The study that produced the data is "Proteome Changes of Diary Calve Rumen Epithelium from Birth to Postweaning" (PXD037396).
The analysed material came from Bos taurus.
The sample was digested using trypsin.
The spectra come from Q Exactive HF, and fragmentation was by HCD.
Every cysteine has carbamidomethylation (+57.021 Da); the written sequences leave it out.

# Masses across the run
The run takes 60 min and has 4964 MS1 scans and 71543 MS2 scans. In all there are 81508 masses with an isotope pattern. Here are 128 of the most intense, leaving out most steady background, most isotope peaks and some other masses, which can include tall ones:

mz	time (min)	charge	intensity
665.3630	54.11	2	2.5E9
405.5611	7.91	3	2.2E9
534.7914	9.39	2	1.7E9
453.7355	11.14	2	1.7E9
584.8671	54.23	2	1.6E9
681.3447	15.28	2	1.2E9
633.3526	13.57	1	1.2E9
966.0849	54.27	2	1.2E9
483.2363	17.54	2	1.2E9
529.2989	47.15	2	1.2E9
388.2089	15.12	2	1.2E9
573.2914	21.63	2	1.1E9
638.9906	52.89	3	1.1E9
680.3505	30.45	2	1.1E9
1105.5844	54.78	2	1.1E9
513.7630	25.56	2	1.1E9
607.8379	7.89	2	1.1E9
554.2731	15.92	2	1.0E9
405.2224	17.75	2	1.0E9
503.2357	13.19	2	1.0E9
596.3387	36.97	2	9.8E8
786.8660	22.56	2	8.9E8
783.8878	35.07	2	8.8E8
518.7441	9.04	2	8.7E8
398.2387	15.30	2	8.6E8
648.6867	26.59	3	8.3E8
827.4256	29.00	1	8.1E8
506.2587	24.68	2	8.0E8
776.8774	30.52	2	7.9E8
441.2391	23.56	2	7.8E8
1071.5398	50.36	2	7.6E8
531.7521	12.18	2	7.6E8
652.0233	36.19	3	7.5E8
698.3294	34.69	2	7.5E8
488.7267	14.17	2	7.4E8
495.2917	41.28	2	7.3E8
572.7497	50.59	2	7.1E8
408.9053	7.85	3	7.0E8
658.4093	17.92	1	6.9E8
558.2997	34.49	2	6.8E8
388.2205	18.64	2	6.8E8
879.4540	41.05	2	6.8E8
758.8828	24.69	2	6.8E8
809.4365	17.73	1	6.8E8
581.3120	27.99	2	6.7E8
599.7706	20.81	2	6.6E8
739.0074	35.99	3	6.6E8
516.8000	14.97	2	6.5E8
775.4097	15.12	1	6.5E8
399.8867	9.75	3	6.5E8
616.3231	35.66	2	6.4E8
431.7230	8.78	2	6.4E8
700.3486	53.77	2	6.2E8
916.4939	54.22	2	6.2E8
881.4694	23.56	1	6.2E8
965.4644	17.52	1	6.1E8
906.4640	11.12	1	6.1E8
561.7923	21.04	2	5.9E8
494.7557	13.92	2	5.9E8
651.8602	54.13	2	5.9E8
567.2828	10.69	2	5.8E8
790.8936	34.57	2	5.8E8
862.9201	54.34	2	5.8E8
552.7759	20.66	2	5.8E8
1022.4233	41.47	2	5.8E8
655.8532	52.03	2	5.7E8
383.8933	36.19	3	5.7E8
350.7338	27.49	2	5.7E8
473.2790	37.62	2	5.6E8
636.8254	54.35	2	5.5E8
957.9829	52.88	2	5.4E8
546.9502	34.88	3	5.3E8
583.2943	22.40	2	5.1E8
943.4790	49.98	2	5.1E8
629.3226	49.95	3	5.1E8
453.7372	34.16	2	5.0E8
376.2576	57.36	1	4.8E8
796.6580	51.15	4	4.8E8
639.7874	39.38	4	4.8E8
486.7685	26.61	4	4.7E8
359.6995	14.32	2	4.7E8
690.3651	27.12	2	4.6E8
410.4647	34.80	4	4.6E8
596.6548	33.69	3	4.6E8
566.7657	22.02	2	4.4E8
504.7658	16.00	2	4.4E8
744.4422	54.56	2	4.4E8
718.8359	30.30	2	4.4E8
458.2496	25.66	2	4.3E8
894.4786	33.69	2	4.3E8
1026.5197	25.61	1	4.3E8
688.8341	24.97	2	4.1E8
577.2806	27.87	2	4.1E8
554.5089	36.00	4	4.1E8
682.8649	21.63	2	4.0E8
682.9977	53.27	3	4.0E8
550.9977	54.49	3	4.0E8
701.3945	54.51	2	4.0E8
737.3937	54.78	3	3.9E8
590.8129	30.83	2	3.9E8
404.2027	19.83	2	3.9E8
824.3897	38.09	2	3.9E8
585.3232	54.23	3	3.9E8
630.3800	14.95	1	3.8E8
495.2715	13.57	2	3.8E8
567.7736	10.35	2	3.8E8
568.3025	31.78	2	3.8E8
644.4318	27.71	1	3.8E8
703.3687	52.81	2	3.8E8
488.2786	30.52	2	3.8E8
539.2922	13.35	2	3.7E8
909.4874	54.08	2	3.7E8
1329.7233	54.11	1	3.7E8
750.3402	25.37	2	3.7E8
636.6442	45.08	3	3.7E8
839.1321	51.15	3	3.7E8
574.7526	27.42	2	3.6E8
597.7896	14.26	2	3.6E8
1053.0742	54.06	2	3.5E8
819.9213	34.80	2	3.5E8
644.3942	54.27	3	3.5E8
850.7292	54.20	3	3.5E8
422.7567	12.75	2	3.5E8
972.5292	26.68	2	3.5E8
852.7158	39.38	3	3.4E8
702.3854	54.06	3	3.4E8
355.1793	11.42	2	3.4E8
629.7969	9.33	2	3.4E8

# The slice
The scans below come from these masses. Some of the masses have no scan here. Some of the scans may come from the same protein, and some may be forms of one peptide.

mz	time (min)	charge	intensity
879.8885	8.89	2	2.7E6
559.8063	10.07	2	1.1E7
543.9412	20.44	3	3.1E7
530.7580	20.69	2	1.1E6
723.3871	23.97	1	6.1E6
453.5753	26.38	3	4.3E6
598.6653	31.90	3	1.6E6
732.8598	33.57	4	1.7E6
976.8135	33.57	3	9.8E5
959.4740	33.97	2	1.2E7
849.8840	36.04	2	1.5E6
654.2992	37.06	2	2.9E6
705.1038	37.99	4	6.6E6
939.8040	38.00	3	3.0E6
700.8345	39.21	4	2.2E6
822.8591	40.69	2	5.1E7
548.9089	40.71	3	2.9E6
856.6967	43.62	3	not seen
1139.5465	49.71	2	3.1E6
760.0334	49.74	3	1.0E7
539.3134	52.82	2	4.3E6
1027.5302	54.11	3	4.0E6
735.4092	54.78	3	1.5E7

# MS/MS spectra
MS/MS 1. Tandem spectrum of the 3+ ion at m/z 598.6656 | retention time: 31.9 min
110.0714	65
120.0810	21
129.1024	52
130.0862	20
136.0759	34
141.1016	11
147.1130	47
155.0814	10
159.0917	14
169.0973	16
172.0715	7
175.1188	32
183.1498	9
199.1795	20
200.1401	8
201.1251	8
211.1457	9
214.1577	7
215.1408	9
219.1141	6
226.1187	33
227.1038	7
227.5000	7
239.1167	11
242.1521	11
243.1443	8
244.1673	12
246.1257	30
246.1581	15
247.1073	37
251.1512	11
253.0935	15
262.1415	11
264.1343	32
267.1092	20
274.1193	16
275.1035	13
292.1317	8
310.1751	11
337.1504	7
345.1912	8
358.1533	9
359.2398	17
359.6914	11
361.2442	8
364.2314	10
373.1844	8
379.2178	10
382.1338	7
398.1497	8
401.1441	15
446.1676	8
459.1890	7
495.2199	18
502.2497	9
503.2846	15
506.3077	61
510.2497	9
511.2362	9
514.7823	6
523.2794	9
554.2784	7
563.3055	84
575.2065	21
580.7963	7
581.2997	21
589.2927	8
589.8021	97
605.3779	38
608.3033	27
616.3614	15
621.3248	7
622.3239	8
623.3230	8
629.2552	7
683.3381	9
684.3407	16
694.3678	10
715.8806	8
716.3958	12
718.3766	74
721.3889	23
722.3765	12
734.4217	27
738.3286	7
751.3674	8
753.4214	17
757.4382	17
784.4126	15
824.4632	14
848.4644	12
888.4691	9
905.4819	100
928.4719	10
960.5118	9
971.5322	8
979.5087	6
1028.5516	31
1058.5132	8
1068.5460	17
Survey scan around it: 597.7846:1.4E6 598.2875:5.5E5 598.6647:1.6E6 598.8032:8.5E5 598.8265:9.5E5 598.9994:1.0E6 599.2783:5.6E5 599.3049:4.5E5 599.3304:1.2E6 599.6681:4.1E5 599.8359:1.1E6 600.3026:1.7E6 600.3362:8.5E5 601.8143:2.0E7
Leading candidate: ILHDEILNKPMETLK (confidence 99%)
From: UDP-N-acetylglucosamine transporter (SLC35A3, Q6YC49)
Assigned peaks: {"147.1130": "y1", "361.2442": "y3", "621.3248": "y5", "718.3766": "y6", "359.6914": "y6++", "960.5118": "y8", "715.8806": "y12++", "784.4126": "y13++", "523.2794": "y13+++", "364.2314": "b3", "608.3033": "b5", "721.3889": "b6", "129.1024": "y1-H2O", "130.0862": "y1-NH3", "199.1795": "a2", "110.0714": "imm H"}

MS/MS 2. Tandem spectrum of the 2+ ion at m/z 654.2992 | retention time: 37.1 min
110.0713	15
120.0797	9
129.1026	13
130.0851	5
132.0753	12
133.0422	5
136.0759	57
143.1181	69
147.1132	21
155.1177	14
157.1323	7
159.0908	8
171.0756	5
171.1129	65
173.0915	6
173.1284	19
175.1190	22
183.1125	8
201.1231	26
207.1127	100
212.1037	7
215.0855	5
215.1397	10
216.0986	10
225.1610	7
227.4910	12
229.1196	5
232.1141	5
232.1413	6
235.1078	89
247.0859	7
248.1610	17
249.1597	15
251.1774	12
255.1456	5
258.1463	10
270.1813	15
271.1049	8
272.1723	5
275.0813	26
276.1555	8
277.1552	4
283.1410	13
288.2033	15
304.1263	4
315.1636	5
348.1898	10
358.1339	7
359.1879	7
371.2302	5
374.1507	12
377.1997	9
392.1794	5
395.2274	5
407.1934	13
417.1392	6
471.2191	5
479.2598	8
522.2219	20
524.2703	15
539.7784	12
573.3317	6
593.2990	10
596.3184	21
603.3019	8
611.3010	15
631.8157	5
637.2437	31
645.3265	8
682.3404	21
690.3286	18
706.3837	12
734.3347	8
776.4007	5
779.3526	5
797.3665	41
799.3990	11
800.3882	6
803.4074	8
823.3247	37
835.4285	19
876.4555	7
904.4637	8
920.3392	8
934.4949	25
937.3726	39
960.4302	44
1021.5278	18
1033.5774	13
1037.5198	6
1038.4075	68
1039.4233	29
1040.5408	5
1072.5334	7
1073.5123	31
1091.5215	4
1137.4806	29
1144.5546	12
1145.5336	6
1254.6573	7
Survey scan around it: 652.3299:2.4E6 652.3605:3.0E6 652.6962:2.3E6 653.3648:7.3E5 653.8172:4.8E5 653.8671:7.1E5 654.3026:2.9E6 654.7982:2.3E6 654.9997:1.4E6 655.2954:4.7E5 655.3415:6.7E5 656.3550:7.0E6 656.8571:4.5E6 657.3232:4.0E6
Leading candidate: unknown
Some peaks fit a peptide that may have been co-isolated: YALYDASFETK (2+, m/z 654.31): y1 147.1132, b2 235.1078, y2 248.1610, b3 348.1898, y4 524.2703, y5 611.3010, y6 682.3404, y7 797.3665, y8 960.4302, y9 1073.5123, y10 1144.5546

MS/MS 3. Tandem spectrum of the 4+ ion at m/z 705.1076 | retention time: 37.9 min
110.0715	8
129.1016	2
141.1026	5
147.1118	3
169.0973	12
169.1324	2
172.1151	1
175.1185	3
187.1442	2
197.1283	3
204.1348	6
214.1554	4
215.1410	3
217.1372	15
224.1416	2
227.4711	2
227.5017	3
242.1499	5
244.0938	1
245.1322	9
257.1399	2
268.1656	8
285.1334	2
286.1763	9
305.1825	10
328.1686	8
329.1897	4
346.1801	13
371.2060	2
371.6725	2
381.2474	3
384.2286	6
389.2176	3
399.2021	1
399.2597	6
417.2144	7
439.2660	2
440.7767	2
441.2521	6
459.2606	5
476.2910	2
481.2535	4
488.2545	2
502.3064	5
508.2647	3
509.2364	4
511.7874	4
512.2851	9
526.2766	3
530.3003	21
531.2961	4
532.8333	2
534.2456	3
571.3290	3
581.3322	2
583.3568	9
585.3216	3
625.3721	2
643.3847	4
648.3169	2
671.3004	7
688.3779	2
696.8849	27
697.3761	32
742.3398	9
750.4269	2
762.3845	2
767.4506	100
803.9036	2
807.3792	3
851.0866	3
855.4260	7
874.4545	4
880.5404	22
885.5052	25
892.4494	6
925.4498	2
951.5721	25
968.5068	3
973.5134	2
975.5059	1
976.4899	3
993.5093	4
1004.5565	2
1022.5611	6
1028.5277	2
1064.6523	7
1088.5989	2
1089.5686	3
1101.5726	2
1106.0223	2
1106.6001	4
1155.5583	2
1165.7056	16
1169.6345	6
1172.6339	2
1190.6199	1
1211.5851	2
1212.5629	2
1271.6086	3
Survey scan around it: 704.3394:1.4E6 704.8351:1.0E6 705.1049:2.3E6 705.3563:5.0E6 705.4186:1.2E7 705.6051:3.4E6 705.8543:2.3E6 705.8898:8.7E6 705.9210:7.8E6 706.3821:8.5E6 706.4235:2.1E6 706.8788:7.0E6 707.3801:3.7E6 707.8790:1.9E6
Leading candidate: PAVLQVECHPYLAQNELIAHCQAR (confidence 90%)
From: Aldo-keto reductase family 1 member A1 (AKR1A1, Q3ZCJ2)
Assigned peaks: {"175.1185": "y1", "534.2456": "y4", "671.3004": "y5", "742.3398": "y6", "371.6725": "y6++", "855.4260": "y7", "968.5068": "y8", "1211.5851": "y10", "762.3845": "y13++", "892.4494": "y15++", "169.0973": "b2", "268.1656": "b3", "381.2474": "b4", "803.9036": "b14++", "925.4498": "b16++", "509.2364": "b9-NH3++", "141.1026": "a2", "110.0715": "imm H"}

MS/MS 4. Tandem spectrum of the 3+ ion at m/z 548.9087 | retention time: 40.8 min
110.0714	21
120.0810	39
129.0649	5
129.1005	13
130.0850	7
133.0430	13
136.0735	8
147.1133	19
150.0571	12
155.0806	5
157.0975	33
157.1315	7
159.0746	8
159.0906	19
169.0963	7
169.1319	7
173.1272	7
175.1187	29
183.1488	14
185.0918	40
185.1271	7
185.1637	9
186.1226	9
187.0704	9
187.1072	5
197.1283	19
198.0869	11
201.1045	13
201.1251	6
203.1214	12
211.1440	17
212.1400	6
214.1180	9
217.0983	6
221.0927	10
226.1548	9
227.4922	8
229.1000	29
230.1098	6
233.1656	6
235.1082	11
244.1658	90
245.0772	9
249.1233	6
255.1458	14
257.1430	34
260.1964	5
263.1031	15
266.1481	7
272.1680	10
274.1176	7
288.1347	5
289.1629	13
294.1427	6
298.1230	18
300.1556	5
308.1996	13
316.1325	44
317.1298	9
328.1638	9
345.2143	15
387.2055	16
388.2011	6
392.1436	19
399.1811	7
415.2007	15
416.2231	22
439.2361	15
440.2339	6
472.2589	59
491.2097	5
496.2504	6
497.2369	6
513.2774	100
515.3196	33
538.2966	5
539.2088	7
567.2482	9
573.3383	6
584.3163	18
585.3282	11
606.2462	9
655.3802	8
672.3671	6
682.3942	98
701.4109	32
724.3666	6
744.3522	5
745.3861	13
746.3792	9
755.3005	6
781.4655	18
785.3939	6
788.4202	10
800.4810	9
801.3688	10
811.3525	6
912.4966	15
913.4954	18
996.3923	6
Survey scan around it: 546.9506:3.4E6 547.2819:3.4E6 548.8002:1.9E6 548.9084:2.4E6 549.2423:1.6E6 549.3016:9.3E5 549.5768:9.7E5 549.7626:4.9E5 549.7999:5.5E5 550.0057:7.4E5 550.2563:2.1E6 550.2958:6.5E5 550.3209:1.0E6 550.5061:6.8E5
Leading candidate: FDEFFSAGCAPGSPR (confidence 99%)
From: Serotransferrin (TF, Q29443)
Assigned peaks: {"175.1187": "y1", "272.1680": "y2", "416.2231": "y4", "513.2774": "y5", "257.1430": "y5++", "584.3163": "y6", "744.3522": "y7", "801.3688": "y8", "263.1031": "b2", "392.1436": "b3", "539.2088": "b4", "255.1458": "y2-NH3", "496.2504": "y5-NH3", "755.3005": "b6-H2O", "235.1082": "a2", "120.0810": "imm F", "133.0430": "imm C(cam)"}
Probable co-eluting peptide: SPMVPLPMPK (2+, m/z 548.80): y1 147.1133, b2 185.0918, y2 244.1658, b3 316.1325, b4 415.2007, y4 472.2589, y6 682.3942, y7 781.4655

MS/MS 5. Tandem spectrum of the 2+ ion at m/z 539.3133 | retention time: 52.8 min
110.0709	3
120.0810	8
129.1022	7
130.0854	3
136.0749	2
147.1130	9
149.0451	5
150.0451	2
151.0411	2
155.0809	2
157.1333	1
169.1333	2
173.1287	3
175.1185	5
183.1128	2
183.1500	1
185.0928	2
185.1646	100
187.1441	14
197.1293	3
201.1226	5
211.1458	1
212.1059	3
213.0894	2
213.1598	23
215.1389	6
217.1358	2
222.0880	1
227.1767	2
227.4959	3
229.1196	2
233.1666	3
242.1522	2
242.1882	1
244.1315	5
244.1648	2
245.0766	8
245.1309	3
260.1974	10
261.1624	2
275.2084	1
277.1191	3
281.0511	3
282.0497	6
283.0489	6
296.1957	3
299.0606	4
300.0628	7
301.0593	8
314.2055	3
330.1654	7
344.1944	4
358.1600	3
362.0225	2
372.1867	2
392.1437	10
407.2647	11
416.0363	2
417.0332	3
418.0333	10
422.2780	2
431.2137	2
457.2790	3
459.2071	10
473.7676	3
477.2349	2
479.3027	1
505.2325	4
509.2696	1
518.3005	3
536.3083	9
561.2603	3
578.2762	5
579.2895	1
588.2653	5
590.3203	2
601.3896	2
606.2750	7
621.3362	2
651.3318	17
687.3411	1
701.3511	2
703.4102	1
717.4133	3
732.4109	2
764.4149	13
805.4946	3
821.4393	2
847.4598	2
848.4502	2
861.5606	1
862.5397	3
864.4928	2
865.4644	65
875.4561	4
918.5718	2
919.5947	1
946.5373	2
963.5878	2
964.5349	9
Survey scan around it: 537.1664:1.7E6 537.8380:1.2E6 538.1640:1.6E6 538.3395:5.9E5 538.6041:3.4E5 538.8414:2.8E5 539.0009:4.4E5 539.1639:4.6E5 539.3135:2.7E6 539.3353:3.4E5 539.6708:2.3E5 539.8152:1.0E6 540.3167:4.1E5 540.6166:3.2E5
Leading candidate: LVTLDEFLK (confidence 99%)
From: Nucleobindin 2 (NUCB2, F6Q8A8)
Assigned peaks: {"147.1130": "y1", "260.1974": "y2", "407.2647": "y3", "536.3083": "y4", "651.3318": "y5", "764.4149": "y6", "865.4644": "y7", "964.5349": "y8", "213.1598": "b2", "314.2055": "b3", "129.1022": "y1-H2O", "130.0854": "y1-NH3", "242.1882": "y2-H2O", "518.3005": "y4-H2O", "847.4598": "y7-H2O", "473.7676": "y8-H2O++", "296.1957": "b3-H2O", "185.1646": "a2", "173.1287": "int. VT-CO", "183.1128": "int. VT-H2O", "187.1441": "int. TL-CO", "197.1293": "int. TL-H2O", "201.1226": "int. VT", "215.1389": "int. TL", "229.1196": "int. LD", "245.0766": "int. DE", "277.1191": "int. EF", "330.1654": "int. TLD", "358.1600": "int. LDE", "392.1437": "int. DEF", "459.2071": "int. TLDE", "505.2325": "int. LDEF", "120.0810": "imm F"}

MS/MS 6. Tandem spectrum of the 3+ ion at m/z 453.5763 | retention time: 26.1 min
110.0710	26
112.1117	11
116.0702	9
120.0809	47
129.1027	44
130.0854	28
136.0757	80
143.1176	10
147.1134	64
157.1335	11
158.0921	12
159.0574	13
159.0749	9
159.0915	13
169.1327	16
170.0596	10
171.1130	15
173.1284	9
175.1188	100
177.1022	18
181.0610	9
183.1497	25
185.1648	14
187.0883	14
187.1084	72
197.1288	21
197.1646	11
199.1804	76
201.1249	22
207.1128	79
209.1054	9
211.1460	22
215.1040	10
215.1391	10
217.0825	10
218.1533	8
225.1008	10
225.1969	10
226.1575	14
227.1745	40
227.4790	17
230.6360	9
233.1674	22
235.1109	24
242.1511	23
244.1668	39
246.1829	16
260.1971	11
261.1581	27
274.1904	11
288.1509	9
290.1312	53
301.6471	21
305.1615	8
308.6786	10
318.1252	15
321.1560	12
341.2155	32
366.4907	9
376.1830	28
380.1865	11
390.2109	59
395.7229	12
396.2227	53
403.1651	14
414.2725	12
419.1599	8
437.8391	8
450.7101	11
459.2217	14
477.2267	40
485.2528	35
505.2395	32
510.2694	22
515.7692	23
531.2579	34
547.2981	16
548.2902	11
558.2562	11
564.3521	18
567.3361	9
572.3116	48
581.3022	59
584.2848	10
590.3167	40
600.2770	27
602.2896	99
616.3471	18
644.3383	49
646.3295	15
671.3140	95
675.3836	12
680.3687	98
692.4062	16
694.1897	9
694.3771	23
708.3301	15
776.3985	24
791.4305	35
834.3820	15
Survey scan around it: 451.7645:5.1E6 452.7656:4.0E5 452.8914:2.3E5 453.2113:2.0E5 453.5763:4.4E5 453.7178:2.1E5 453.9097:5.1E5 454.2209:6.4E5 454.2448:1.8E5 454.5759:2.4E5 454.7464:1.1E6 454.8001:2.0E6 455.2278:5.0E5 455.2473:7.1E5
Leading candidate: KLECILPDGTGR (confidence 99%)
From: Nidogen-2 (NID2, A7E306)
Assigned peaks: {"175.1188": "y1", "390.2109": "y4", "505.2395": "y5", "602.2896": "y6", "301.6471": "y6++", "531.2579": "b4", "644.3383": "b5", "485.2528": "b8++", "158.0921": "y1-NH3", "584.2848": "y6-H2O", "616.3471": "a5"}

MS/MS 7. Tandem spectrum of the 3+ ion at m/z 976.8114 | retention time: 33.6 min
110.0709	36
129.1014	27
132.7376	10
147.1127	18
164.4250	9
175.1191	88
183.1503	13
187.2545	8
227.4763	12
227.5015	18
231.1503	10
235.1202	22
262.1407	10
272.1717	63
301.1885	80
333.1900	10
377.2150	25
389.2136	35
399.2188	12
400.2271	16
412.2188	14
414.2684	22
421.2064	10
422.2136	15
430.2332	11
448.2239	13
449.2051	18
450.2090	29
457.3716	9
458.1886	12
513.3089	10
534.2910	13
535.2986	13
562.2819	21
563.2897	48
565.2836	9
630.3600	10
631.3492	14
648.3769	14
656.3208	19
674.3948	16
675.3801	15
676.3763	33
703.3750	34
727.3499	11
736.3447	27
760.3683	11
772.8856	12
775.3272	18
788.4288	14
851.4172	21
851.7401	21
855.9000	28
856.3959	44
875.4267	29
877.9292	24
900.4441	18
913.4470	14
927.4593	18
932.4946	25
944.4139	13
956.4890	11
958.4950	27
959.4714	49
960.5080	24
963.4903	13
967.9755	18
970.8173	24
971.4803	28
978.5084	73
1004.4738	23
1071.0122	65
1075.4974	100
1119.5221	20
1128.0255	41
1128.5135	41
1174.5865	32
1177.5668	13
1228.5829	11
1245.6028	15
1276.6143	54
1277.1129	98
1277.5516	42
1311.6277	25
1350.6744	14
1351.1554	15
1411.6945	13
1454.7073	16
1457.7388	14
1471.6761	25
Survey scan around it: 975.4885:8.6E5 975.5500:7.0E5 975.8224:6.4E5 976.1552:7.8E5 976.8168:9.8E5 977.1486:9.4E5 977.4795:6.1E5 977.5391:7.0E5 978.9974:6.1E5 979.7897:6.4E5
Leading candidate: KTFPTVNPSTGDVICHVAEGDKADVDR (confidence 99%)
From: Aldehyde dehydrogenase, mitochondrial (ALDH2, P20000)
Assigned peaks: {"175.1191": "y1", "389.2136": "y3", "703.3750": "y6", "875.4267": "y8", "1004.4738": "y9", "1075.4974": "y10", "1174.5865": "y11", "1311.6277": "y12", "656.3208": "y12++", "1471.6761": "y13", "736.3447": "y13++", "1071.0122": "y20++", "1128.0255": "y21++", "1276.6143": "y24++", "377.2150": "b3", "674.3948": "b6", "788.4288": "b7", "1245.6028": "b12", "1457.7388": "b14", "877.9292": "b16++", "927.4593": "b17++", "1177.5668": "b22++", "1119.5221": "y21-NH3++", "1228.5829": "b12-NH3", "970.8173": "p-H2O+++", "412.2188": "int. PTVN", "458.1886": "int. PSTGD", "110.0709": "imm H", "1277.1129": "y24++ isotope"}

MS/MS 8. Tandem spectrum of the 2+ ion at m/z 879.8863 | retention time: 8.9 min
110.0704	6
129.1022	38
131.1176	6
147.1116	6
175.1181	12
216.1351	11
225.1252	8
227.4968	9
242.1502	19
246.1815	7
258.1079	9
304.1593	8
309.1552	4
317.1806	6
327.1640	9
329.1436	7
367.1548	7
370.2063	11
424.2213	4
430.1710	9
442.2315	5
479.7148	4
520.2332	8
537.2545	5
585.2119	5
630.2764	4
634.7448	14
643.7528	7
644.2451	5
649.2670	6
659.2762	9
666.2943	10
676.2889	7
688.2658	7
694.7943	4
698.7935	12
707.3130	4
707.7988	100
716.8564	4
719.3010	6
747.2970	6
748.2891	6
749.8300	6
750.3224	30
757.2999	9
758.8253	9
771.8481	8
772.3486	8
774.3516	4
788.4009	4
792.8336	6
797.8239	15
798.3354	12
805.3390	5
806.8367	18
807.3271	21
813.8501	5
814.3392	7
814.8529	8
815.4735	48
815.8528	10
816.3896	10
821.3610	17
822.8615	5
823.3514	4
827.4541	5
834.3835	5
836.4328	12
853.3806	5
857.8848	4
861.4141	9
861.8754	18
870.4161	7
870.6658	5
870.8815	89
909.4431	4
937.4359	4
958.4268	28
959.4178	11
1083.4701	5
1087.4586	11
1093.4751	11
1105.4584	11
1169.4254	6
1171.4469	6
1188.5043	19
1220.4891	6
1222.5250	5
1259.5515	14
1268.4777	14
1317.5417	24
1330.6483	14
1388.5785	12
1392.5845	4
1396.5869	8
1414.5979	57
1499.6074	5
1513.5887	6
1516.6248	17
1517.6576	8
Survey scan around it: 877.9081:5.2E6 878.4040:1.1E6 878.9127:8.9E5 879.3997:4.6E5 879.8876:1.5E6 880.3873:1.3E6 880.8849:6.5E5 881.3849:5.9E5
Leading candidate: ESKPPDSSKDECMVK, carrying a sodium ion in place of a proton (+21.982 Da) at an undetermined site (confidence 90%)
From: Serotransferrin (TF, Q29443)
Assigned peaks: {"147.1116": "y1", "246.1815": "y2", "537.2545": "y4", "666.2943": "y5", "1105.4584": "y9", "1220.4891": "y10", "1317.5417": "y11", "659.2762": "y11++", "1414.5979": "y12", "707.7988": "y12++", "771.8481": "y13++", "442.2315": "b4", "1093.4751": "b10", "1222.5250": "b11", "1513.5887": "b13", "757.2999": "b13++", "806.8367": "b14++", "129.1022": "y1-H2O", "520.2332": "y4-NH3", "649.2670": "y5-NH3", "1087.4586": "y9-H2O", "1396.5869": "y12-H2O", "698.7935": "y12-H2O++", "327.1640": "b3-H2O", "424.2213": "b4-H2O", "748.2891": "b13-H2O++", "797.8239": "b14-H2O++", "317.1806": "a3", "870.8815": "p-H2O++", "216.1351": "int. SK", "772.3486": "y13++ isotope"}

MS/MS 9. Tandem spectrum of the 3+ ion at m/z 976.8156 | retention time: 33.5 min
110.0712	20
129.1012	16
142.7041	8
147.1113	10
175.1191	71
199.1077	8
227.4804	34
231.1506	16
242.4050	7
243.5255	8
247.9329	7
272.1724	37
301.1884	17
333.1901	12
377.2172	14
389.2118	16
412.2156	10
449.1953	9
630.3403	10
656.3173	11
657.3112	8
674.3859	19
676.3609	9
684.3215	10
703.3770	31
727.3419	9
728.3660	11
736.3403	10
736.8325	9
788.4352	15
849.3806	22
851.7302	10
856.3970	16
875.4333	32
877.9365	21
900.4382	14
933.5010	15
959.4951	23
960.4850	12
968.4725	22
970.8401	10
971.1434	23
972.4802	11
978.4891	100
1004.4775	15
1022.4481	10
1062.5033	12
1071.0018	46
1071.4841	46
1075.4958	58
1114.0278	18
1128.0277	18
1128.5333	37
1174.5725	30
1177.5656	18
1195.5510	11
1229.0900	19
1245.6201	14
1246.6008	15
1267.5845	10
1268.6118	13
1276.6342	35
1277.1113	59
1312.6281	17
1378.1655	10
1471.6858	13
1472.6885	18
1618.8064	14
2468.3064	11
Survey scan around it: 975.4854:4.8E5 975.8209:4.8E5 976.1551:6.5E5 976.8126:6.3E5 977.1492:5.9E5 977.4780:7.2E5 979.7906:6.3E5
Same precursor as scan 7 and at about the same time. Recurring here: that scan's y9, y10, y11, y12++, y13, y13++, y20++ and y21++.
Leading candidate: KTFPTVNPSTGDVICHVAEGDKADVDR (confidence 99%)
From: Aldehyde dehydrogenase, mitochondrial (ALDH2, P20000)
Assigned peaks: {"175.1191": "y1", "389.2118": "y3", "703.3770": "y6", "875.4333": "y8", "1004.4775": "y9", "1075.4958": "y10", "1174.5725": "y11", "656.3173": "y12++", "1471.6858": "y13", "736.3403": "y13++", "1071.0018": "y20++", "1128.0277": "y21++", "900.4382": "y25+++", "377.2172": "b3", "674.3859": "b6", "788.4352": "b7", "1245.6201": "b12", "877.9365": "b16++", "1177.5656": "b22++", "727.3419": "y13-H2O++", "1062.5033": "y20-NH3++", "1267.5845": "y24-H2O++", "971.1434": "p-NH3+++", "110.0712": "imm H", "1128.5333": "y21++ isotope", "1472.6885": "y13 isotope"}

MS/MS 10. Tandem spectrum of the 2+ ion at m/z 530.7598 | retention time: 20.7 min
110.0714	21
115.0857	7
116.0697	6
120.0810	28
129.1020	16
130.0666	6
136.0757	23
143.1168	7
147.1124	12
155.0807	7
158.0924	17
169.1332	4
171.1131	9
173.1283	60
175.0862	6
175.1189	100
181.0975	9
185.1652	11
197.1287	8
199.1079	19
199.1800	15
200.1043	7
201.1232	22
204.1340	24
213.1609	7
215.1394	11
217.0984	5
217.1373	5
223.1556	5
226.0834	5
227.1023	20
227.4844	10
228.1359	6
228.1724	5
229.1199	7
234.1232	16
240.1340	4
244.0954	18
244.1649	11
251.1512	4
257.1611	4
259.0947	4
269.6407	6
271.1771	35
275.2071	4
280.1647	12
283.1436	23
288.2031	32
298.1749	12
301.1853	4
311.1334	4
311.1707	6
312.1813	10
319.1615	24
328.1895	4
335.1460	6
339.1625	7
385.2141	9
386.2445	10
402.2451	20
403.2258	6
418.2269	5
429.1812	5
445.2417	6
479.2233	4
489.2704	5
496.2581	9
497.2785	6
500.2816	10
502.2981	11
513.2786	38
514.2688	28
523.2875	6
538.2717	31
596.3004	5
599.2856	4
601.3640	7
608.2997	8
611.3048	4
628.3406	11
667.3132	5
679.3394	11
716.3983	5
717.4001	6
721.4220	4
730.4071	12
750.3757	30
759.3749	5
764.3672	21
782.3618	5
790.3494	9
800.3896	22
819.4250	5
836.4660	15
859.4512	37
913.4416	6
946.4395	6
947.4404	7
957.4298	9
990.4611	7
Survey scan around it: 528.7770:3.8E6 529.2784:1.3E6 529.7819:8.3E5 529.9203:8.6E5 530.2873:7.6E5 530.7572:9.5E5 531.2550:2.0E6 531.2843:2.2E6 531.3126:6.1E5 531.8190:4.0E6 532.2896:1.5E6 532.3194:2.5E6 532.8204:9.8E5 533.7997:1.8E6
Leading candidate: FYAAYGSGPK (confidence 90%)
From: Small ribosomal subunit protein mS23 (MRPS23, A0AAA9SID7)
Assigned peaks: {"147.1124": "y1", "244.1649": "y2", "301.1853": "y3", "445.2417": "y5", "608.2997": "y6", "679.3394": "y7", "750.3757": "y8", "913.4416": "y9", "311.1334": "b2", "129.1020": "y1-H2O", "283.1436": "a2", "120.0810": "imm F", "136.0757": "imm Y"}
Probable co-eluting peptide: NFGDQPDIR (2+, m/z 531.25): y1 175.1189, y2 288.2031, y3 403.2258, y4 500.2816, y5 628.3406, y7 800.3896

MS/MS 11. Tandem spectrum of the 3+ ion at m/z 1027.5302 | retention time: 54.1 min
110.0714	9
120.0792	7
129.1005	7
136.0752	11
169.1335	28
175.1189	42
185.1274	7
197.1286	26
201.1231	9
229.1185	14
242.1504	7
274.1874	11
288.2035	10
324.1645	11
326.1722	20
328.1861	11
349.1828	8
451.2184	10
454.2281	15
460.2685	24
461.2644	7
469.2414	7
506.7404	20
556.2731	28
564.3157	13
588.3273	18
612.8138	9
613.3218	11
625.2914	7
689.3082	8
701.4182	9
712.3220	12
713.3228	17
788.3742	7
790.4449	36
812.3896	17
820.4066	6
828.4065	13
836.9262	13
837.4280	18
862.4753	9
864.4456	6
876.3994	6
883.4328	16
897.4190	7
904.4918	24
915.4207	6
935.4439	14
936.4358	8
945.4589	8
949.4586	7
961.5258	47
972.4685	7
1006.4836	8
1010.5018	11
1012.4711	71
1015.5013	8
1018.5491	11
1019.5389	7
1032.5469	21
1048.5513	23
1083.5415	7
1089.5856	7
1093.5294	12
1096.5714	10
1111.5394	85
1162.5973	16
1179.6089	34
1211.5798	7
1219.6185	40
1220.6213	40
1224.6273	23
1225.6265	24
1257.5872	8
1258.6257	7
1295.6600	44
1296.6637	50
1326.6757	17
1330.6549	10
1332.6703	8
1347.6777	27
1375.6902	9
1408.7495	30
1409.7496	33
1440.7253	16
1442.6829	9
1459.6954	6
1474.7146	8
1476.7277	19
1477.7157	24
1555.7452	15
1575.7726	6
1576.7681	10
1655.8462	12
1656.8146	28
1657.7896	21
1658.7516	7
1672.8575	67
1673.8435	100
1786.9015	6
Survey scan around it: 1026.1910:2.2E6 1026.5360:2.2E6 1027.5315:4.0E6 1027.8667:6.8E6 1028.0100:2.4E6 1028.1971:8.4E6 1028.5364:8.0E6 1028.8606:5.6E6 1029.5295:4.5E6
Leading candidate: SVHPYEVAEVIALPVEQGNSPYLQWVR (confidence 99%)
From: Protein CutA (CUTA, P69678)
Assigned peaks: {"175.1189": "y1", "274.1874": "y2", "460.2685": "y3", "588.3273": "y4", "701.4182": "y5", "961.5258": "y7", "1048.5513": "y8", "1162.5973": "y9", "1219.6185": "y10", "1347.6777": "y11", "1476.7277": "y12", "1575.7726": "y13", "1672.8575": "y14", "836.9262": "y14++", "324.1645": "b3", "713.3228": "b6", "812.3896": "b7", "883.4328": "b8", "1012.4711": "b9", "506.7404": "b9++", "1111.5394": "b10", "556.2731": "b10++", "1224.6273": "b11", "612.8138": "b11++", "1295.6600": "b12", "1408.7495": "b13", "1330.6549": "y11-NH3", "1459.6954": "y12-NH3", "828.4065": "y14-NH3++", "1093.5294": "b10-H2O", "1083.5415": "a10", "169.1335": "int. PV-CO", "185.1274": "int. IA", "197.1286": "int. PV", "201.1231": "int. EV-CO", "229.1185": "int. EV", "242.1504": "int. LQ", "326.1722": "int. PVE", "454.2281": "int. PVEQ", "625.2914": "int. PVEQGN", "689.3082": "int. PYEVAE", "110.0714": "imm H", "136.0752": "imm Y", "837.4280": "y14++ isotope", "1220.6213": "y10 isotope", "1225.6265": "b11 isotope", "1296.6637": "b12 isotope", "1409.7496": "b13 isotope", "1576.7681": "y13 isotope"}

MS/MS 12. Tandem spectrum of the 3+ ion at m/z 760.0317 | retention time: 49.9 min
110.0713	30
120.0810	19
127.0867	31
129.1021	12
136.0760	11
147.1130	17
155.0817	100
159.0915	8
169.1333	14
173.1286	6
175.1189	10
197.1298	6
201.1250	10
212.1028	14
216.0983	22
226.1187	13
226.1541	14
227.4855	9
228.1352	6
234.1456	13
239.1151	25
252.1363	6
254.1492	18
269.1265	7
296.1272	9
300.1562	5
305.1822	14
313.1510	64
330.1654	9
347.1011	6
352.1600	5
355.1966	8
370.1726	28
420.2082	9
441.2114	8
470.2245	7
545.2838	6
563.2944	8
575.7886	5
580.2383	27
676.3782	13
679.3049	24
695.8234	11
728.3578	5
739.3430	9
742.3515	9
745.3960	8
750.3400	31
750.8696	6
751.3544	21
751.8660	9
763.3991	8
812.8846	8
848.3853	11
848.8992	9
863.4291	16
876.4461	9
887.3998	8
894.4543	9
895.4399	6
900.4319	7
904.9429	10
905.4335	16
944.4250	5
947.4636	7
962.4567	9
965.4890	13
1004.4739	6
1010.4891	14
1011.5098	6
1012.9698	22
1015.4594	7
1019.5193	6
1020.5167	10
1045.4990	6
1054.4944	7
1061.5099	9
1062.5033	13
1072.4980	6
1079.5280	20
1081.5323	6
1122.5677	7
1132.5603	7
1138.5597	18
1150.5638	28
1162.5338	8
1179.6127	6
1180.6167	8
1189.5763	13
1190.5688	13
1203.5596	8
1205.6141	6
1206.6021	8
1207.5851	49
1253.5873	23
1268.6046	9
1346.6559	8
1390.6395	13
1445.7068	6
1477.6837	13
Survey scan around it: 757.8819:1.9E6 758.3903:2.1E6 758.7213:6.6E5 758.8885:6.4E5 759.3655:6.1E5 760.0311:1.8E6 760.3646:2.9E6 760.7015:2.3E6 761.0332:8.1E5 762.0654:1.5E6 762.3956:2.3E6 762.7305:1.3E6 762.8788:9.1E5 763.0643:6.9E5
Leading candidate: GPVTDLAFSHDGAFLAVCDASK (confidence 99%)
From: WD repeat-containing protein 1 (WDR1, Q2KJH4)
Assigned peaks: {"147.1130": "y1", "234.1456": "y2", "305.1822": "y3", "420.2082": "y4", "580.2383": "y5", "679.3049": "y6", "750.3400": "y7", "863.4291": "y8", "1010.4891": "y9", "1081.5323": "y10", "1138.5597": "y11", "1253.5873": "y12", "1390.6395": "y13", "695.8234": "y13++", "1477.6837": "y14", "739.3430": "y14++", "812.8846": "y15++", "848.3853": "y16++", "904.9429": "y17++", "962.4567": "y18++", "1012.9698": "y19++", "1062.5033": "y20++", "155.0817": "b2", "254.1492": "b3", "355.1966": "b4", "470.2245": "b5", "1268.6046": "b13", "129.1021": "y1-H2O", "1004.4739": "y19-NH3++", "127.0867": "a2", "226.1541": "a3", "169.1333": "int. PV-CO", "173.1286": "int. VT-CO", "197.1298": "int. PV", "201.1250": "int. VT", "300.1562": "int. DLA", "330.1654": "int. TDL", "347.1011": "int. CDA", "110.0713": "imm H", "120.0810": "imm F"}

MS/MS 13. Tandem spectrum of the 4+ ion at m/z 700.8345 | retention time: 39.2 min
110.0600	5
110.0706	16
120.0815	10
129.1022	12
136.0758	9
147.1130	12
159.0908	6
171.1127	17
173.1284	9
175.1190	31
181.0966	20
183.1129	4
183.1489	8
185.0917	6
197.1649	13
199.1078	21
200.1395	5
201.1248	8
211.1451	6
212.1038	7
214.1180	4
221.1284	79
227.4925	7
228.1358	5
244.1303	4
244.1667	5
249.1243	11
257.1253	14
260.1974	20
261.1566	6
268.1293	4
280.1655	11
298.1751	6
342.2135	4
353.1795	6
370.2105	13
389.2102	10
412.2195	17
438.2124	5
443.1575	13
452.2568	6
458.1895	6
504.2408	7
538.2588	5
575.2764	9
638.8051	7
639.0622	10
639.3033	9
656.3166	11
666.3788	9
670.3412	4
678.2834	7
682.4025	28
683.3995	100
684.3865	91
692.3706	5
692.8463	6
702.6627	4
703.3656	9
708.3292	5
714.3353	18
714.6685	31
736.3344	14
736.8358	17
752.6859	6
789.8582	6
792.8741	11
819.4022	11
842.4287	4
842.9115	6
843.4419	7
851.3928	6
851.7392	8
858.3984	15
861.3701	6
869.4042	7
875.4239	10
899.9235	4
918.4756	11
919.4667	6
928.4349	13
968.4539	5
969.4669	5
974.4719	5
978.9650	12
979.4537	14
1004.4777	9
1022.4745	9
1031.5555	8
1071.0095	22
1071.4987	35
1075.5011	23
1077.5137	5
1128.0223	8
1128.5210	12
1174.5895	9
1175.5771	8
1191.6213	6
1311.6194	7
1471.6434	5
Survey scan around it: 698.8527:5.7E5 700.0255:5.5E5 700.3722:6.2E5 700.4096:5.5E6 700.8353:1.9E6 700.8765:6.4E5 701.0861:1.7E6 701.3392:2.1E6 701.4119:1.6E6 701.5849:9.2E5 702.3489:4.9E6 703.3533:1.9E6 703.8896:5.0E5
Compared with scan 7, the neutral mass is about 128.10 Da lighter. The peaks in common include that scan's y9, y10, y11, y12, y12++, y13++, y20++ and y21++.
Leading candidate: TFPTVNPSTGDVICHVAEGDKADVDR (confidence 99%)
From: Aldehyde dehydrogenase, mitochondrial (ALDH2, P20000)
Assigned peaks: {"175.1190": "y1", "389.2102": "y3", "504.2408": "y4", "575.2764": "y5", "703.3656": "y6", "875.4239": "y8", "438.2124": "y8++", "1004.4777": "y9", "1075.5011": "y10", "538.2588": "y10++", "1174.5895": "y11", "1311.6194": "y12", "656.3166": "y12++", "1471.6434": "y13", "736.3344": "y13++", "792.8741": "y14++", "899.9235": "y16++", "928.4349": "y17++", "978.9650": "y18++", "1022.4745": "y19++", "1071.0095": "y20++", "714.3353": "y20+++", "1128.0223": "y21++", "851.3928": "y24+++", "638.8051": "y24++++", "249.1243": "b2", "858.3984": "y8-NH3", "221.1284": "a2", "280.1655": "int. PTV-H2O", "298.1751": "int. PTV", "412.2195": "int. PTVN", "458.1895": "int. PSTGD", "110.0706": "imm H", "120.0815": "imm F", "714.6685": "y20+++ isotope", "736.8358": "y13++ isotope", "1128.5210": "y21++ isotope"}

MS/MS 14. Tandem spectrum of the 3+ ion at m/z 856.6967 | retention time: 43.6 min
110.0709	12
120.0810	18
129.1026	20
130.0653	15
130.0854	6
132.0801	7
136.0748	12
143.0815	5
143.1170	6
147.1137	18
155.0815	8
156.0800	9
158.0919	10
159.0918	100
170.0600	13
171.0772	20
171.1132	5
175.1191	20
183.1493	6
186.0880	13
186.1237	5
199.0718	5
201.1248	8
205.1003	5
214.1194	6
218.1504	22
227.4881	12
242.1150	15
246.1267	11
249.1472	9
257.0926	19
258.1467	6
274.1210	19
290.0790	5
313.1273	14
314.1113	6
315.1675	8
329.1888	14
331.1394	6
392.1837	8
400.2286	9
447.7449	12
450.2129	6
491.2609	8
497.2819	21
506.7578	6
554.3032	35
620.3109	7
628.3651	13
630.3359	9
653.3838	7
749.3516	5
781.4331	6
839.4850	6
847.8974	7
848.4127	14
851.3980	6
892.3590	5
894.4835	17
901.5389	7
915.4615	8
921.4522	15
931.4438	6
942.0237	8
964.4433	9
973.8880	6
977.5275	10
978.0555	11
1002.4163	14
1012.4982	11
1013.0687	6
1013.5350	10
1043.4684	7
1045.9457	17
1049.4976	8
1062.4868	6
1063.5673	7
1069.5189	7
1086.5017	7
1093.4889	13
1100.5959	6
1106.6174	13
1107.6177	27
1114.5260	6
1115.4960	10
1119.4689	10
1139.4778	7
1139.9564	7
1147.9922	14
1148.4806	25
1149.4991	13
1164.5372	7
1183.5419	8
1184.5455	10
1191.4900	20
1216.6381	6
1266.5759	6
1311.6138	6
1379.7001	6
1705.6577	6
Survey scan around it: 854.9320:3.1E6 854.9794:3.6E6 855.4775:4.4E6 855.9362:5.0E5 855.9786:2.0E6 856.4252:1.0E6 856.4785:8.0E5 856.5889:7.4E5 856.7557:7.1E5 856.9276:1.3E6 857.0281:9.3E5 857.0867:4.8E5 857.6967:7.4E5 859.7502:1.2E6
Leading candidate: WSGFSGGAIECETAENTEECIAK + a sodium ion in place of a proton (+21.982 Da) (site open) (confidence 90%)
From: Serotransferrin (TF, Q29443)
Assigned peaks: {"147.1137": "y1", "218.1504": "y2", "491.2609": "y4", "620.3109": "y5", "749.3516": "y6", "964.4433": "y8", "1093.4889": "y9", "1164.5372": "y10", "1705.6577": "y14", "1002.4163": "y18++", "1045.9457": "y19++", "1119.4689": "y20++", "1147.9922": "y21++", "1191.4900": "y22++", "274.1210": "b2", "331.1394": "b3", "129.1026": "y1-H2O", "130.0854": "y1-NH3", "201.1248": "y2-NH3", "1139.4778": "y21-NH3++", "313.1273": "b3-H2O", "246.1267": "a2", "186.0880": "int. GGA", "120.0810": "imm F", "159.0918": "imm W"}

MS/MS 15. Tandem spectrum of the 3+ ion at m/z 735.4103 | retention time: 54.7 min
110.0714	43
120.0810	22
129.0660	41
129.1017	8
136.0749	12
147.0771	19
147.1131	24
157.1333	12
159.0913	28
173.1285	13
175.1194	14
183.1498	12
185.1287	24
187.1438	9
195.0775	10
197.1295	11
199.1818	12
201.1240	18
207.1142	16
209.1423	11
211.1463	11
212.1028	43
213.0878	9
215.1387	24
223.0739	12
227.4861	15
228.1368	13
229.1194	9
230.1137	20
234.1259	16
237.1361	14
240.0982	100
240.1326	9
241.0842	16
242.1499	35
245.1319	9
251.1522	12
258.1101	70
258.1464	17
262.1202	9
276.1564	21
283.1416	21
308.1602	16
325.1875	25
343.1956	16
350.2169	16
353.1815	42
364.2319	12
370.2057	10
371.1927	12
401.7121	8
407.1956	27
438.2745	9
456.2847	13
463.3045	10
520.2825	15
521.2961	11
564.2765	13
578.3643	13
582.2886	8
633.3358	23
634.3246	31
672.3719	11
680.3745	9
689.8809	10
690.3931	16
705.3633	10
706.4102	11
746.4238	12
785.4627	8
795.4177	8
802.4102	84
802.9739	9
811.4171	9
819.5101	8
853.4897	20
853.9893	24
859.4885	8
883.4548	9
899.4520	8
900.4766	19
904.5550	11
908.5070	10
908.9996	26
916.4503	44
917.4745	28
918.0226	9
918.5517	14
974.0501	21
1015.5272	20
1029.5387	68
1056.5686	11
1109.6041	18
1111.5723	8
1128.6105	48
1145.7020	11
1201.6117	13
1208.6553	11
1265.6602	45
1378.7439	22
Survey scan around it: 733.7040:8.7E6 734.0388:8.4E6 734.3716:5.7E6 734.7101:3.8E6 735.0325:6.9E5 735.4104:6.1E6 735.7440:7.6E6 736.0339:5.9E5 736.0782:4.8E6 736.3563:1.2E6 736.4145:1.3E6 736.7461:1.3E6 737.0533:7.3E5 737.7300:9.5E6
Leading candidate: EQLQTLILHVLNPANLMEK (confidence 99%)
From: Atlastin GTPase 3 (ATL3, A0AAA9TZB6)
Assigned peaks: {"147.1131": "y1", "276.1564": "y2", "407.1956": "y3", "520.2825": "y4", "634.3246": "y5", "705.3633": "y6", "353.1815": "y6++", "802.4102": "y7", "401.7121": "y7++", "916.4503": "y8", "1029.5387": "y9", "1128.6105": "y10", "1265.6602": "y11", "633.3358": "y11++", "1378.7439": "y12", "689.8809": "y12++", "746.4238": "y13++", "802.9739": "y14++", "853.4897": "y15++", "974.0501": "y17++", "258.1101": "b2", "371.1927": "b3", "129.1017": "y1-H2O", "258.1464": "y2-H2O", "1111.5723": "y10-NH3", "908.5070": "y16-H2O++", "908.9996": "y16-NH3++", "240.0982": "b2-H2O", "241.0842": "b2-NH3", "582.2886": "b5-H2O", "230.1137": "a2", "343.1956": "a3", "187.1438": "int. TL-CO", "197.1295": "int. TL-H2O", "209.1423": "int. HV-CO", "212.1028": "int. NP", "215.1387": "int. TL", "228.1368": "int. LN", "237.1361": "int. HV", "242.1499": "int. QL", "245.1319": "int. LM", "251.1522": "int. LH", "283.1416": "int. NPA", "325.1875": "int. LNP", "350.2169": "int. LHV", "456.2847": "int. LQTL", "463.3045": "int. ILHV", "110.0714": "imm H", "853.9893": "y15++ isotope"}

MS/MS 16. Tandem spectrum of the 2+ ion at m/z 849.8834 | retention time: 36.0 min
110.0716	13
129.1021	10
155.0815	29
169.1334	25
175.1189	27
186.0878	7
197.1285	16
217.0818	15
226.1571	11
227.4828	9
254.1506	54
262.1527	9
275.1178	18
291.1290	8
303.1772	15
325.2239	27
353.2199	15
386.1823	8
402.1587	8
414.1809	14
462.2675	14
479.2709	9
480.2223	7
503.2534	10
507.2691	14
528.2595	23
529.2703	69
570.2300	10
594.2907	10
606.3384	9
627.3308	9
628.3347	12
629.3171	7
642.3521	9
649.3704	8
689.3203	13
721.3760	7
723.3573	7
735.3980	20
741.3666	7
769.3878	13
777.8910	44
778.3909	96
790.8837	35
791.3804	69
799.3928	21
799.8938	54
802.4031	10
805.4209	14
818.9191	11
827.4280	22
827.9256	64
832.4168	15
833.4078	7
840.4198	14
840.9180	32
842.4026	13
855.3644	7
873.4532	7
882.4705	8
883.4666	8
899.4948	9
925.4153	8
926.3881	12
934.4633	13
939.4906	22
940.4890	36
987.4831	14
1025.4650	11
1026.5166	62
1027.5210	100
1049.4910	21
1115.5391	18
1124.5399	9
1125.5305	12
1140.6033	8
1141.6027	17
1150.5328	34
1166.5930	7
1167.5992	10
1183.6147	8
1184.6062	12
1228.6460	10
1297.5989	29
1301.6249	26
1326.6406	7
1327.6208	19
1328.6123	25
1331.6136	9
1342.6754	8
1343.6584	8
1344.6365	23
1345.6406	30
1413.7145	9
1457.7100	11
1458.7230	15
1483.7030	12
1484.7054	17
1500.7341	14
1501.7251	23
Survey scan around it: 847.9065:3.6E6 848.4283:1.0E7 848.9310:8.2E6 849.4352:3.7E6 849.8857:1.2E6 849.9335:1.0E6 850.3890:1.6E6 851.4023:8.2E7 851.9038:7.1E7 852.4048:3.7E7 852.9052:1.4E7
Leading candidate: DTGQFTDEYLPEQR (confidence 90%)
From: Nidogen-2 (NID2, A7E306)
Assigned peaks: {"175.1189": "y1", "303.1772": "y2", "529.2703": "y4", "642.3521": "y5", "805.4209": "y6", "934.4633": "y7", "1049.4910": "y8", "1150.5328": "y9", "1297.5989": "y10", "217.0818": "b2", "402.1587": "b4"}

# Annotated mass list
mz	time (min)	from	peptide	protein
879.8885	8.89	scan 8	ESKPPDSSKDECMVK, carrying a sodium ion in place of a proton (+21.982 Da) at an undetermined site	TF
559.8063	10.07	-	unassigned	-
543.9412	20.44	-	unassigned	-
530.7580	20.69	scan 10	FYAAYGSGPK	MRPS23
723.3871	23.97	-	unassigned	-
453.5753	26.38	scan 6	KLECILPDGTGR	NID2
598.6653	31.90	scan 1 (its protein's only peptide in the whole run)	ILHDEILNKPMETLK	SLC35A3 (rests on one peptide)
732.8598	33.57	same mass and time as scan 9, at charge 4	KTFPTVNPSTGDVICHVAEGDKADVDR	ALDH2
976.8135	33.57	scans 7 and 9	KTFPTVNPSTGDVICHVAEGDKADVDR	ALDH2
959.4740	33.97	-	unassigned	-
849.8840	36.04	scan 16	DTGQFTDEYLPEQR	NID2
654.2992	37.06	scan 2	unassigned	-
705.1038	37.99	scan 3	PAVLQVECHPYLAQNELIAHCQAR	AKR1A1
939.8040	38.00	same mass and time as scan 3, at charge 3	PAVLQVECHPYLAQNELIAHCQAR	AKR1A1
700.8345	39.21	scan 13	TFPTVNPSTGDVICHVAEGDKADVDR	ALDH2
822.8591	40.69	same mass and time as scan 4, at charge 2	FDEFFSAGCAPGSPR	TF
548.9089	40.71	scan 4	FDEFFSAGCAPGSPR	TF
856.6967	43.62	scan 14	WSGFSGGAIECETAENTEECIAK with a sodium ion in place of a proton (+21.982 Da); the site is not settled	TF
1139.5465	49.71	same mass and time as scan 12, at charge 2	GPVTDLAFSHDGAFLAVCDASK	WDR1
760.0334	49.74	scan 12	GPVTDLAFSHDGAFLAVCDASK	WDR1
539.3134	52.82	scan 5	LVTLDEFLK	NUCB2
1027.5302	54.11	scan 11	SVHPYEVAEVIALPVEQGNSPYLQWVR	CUTA
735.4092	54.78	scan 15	EQLQTLILHVLNPANLMEK	ATL3

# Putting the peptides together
- Scans 4, 8 and 14: 3 peptides of Serotransferrin (TF, Q29443). These scans cover residues 351-365, 380-402 and 499-513 of its 704 residues.
- Scans 6 and 16: 2 peptides of Nidogen-2 (NID2, A7E306). These scans cover residues 1228-1239 and 1275-1288 of its 1305 residues.
- Scans 7, 9 and 13: 2 peptides of Aldehyde dehydrogenase, mitochondrial (ALDH2, P20000). These scans cover residues 55-81 of its 520 residues.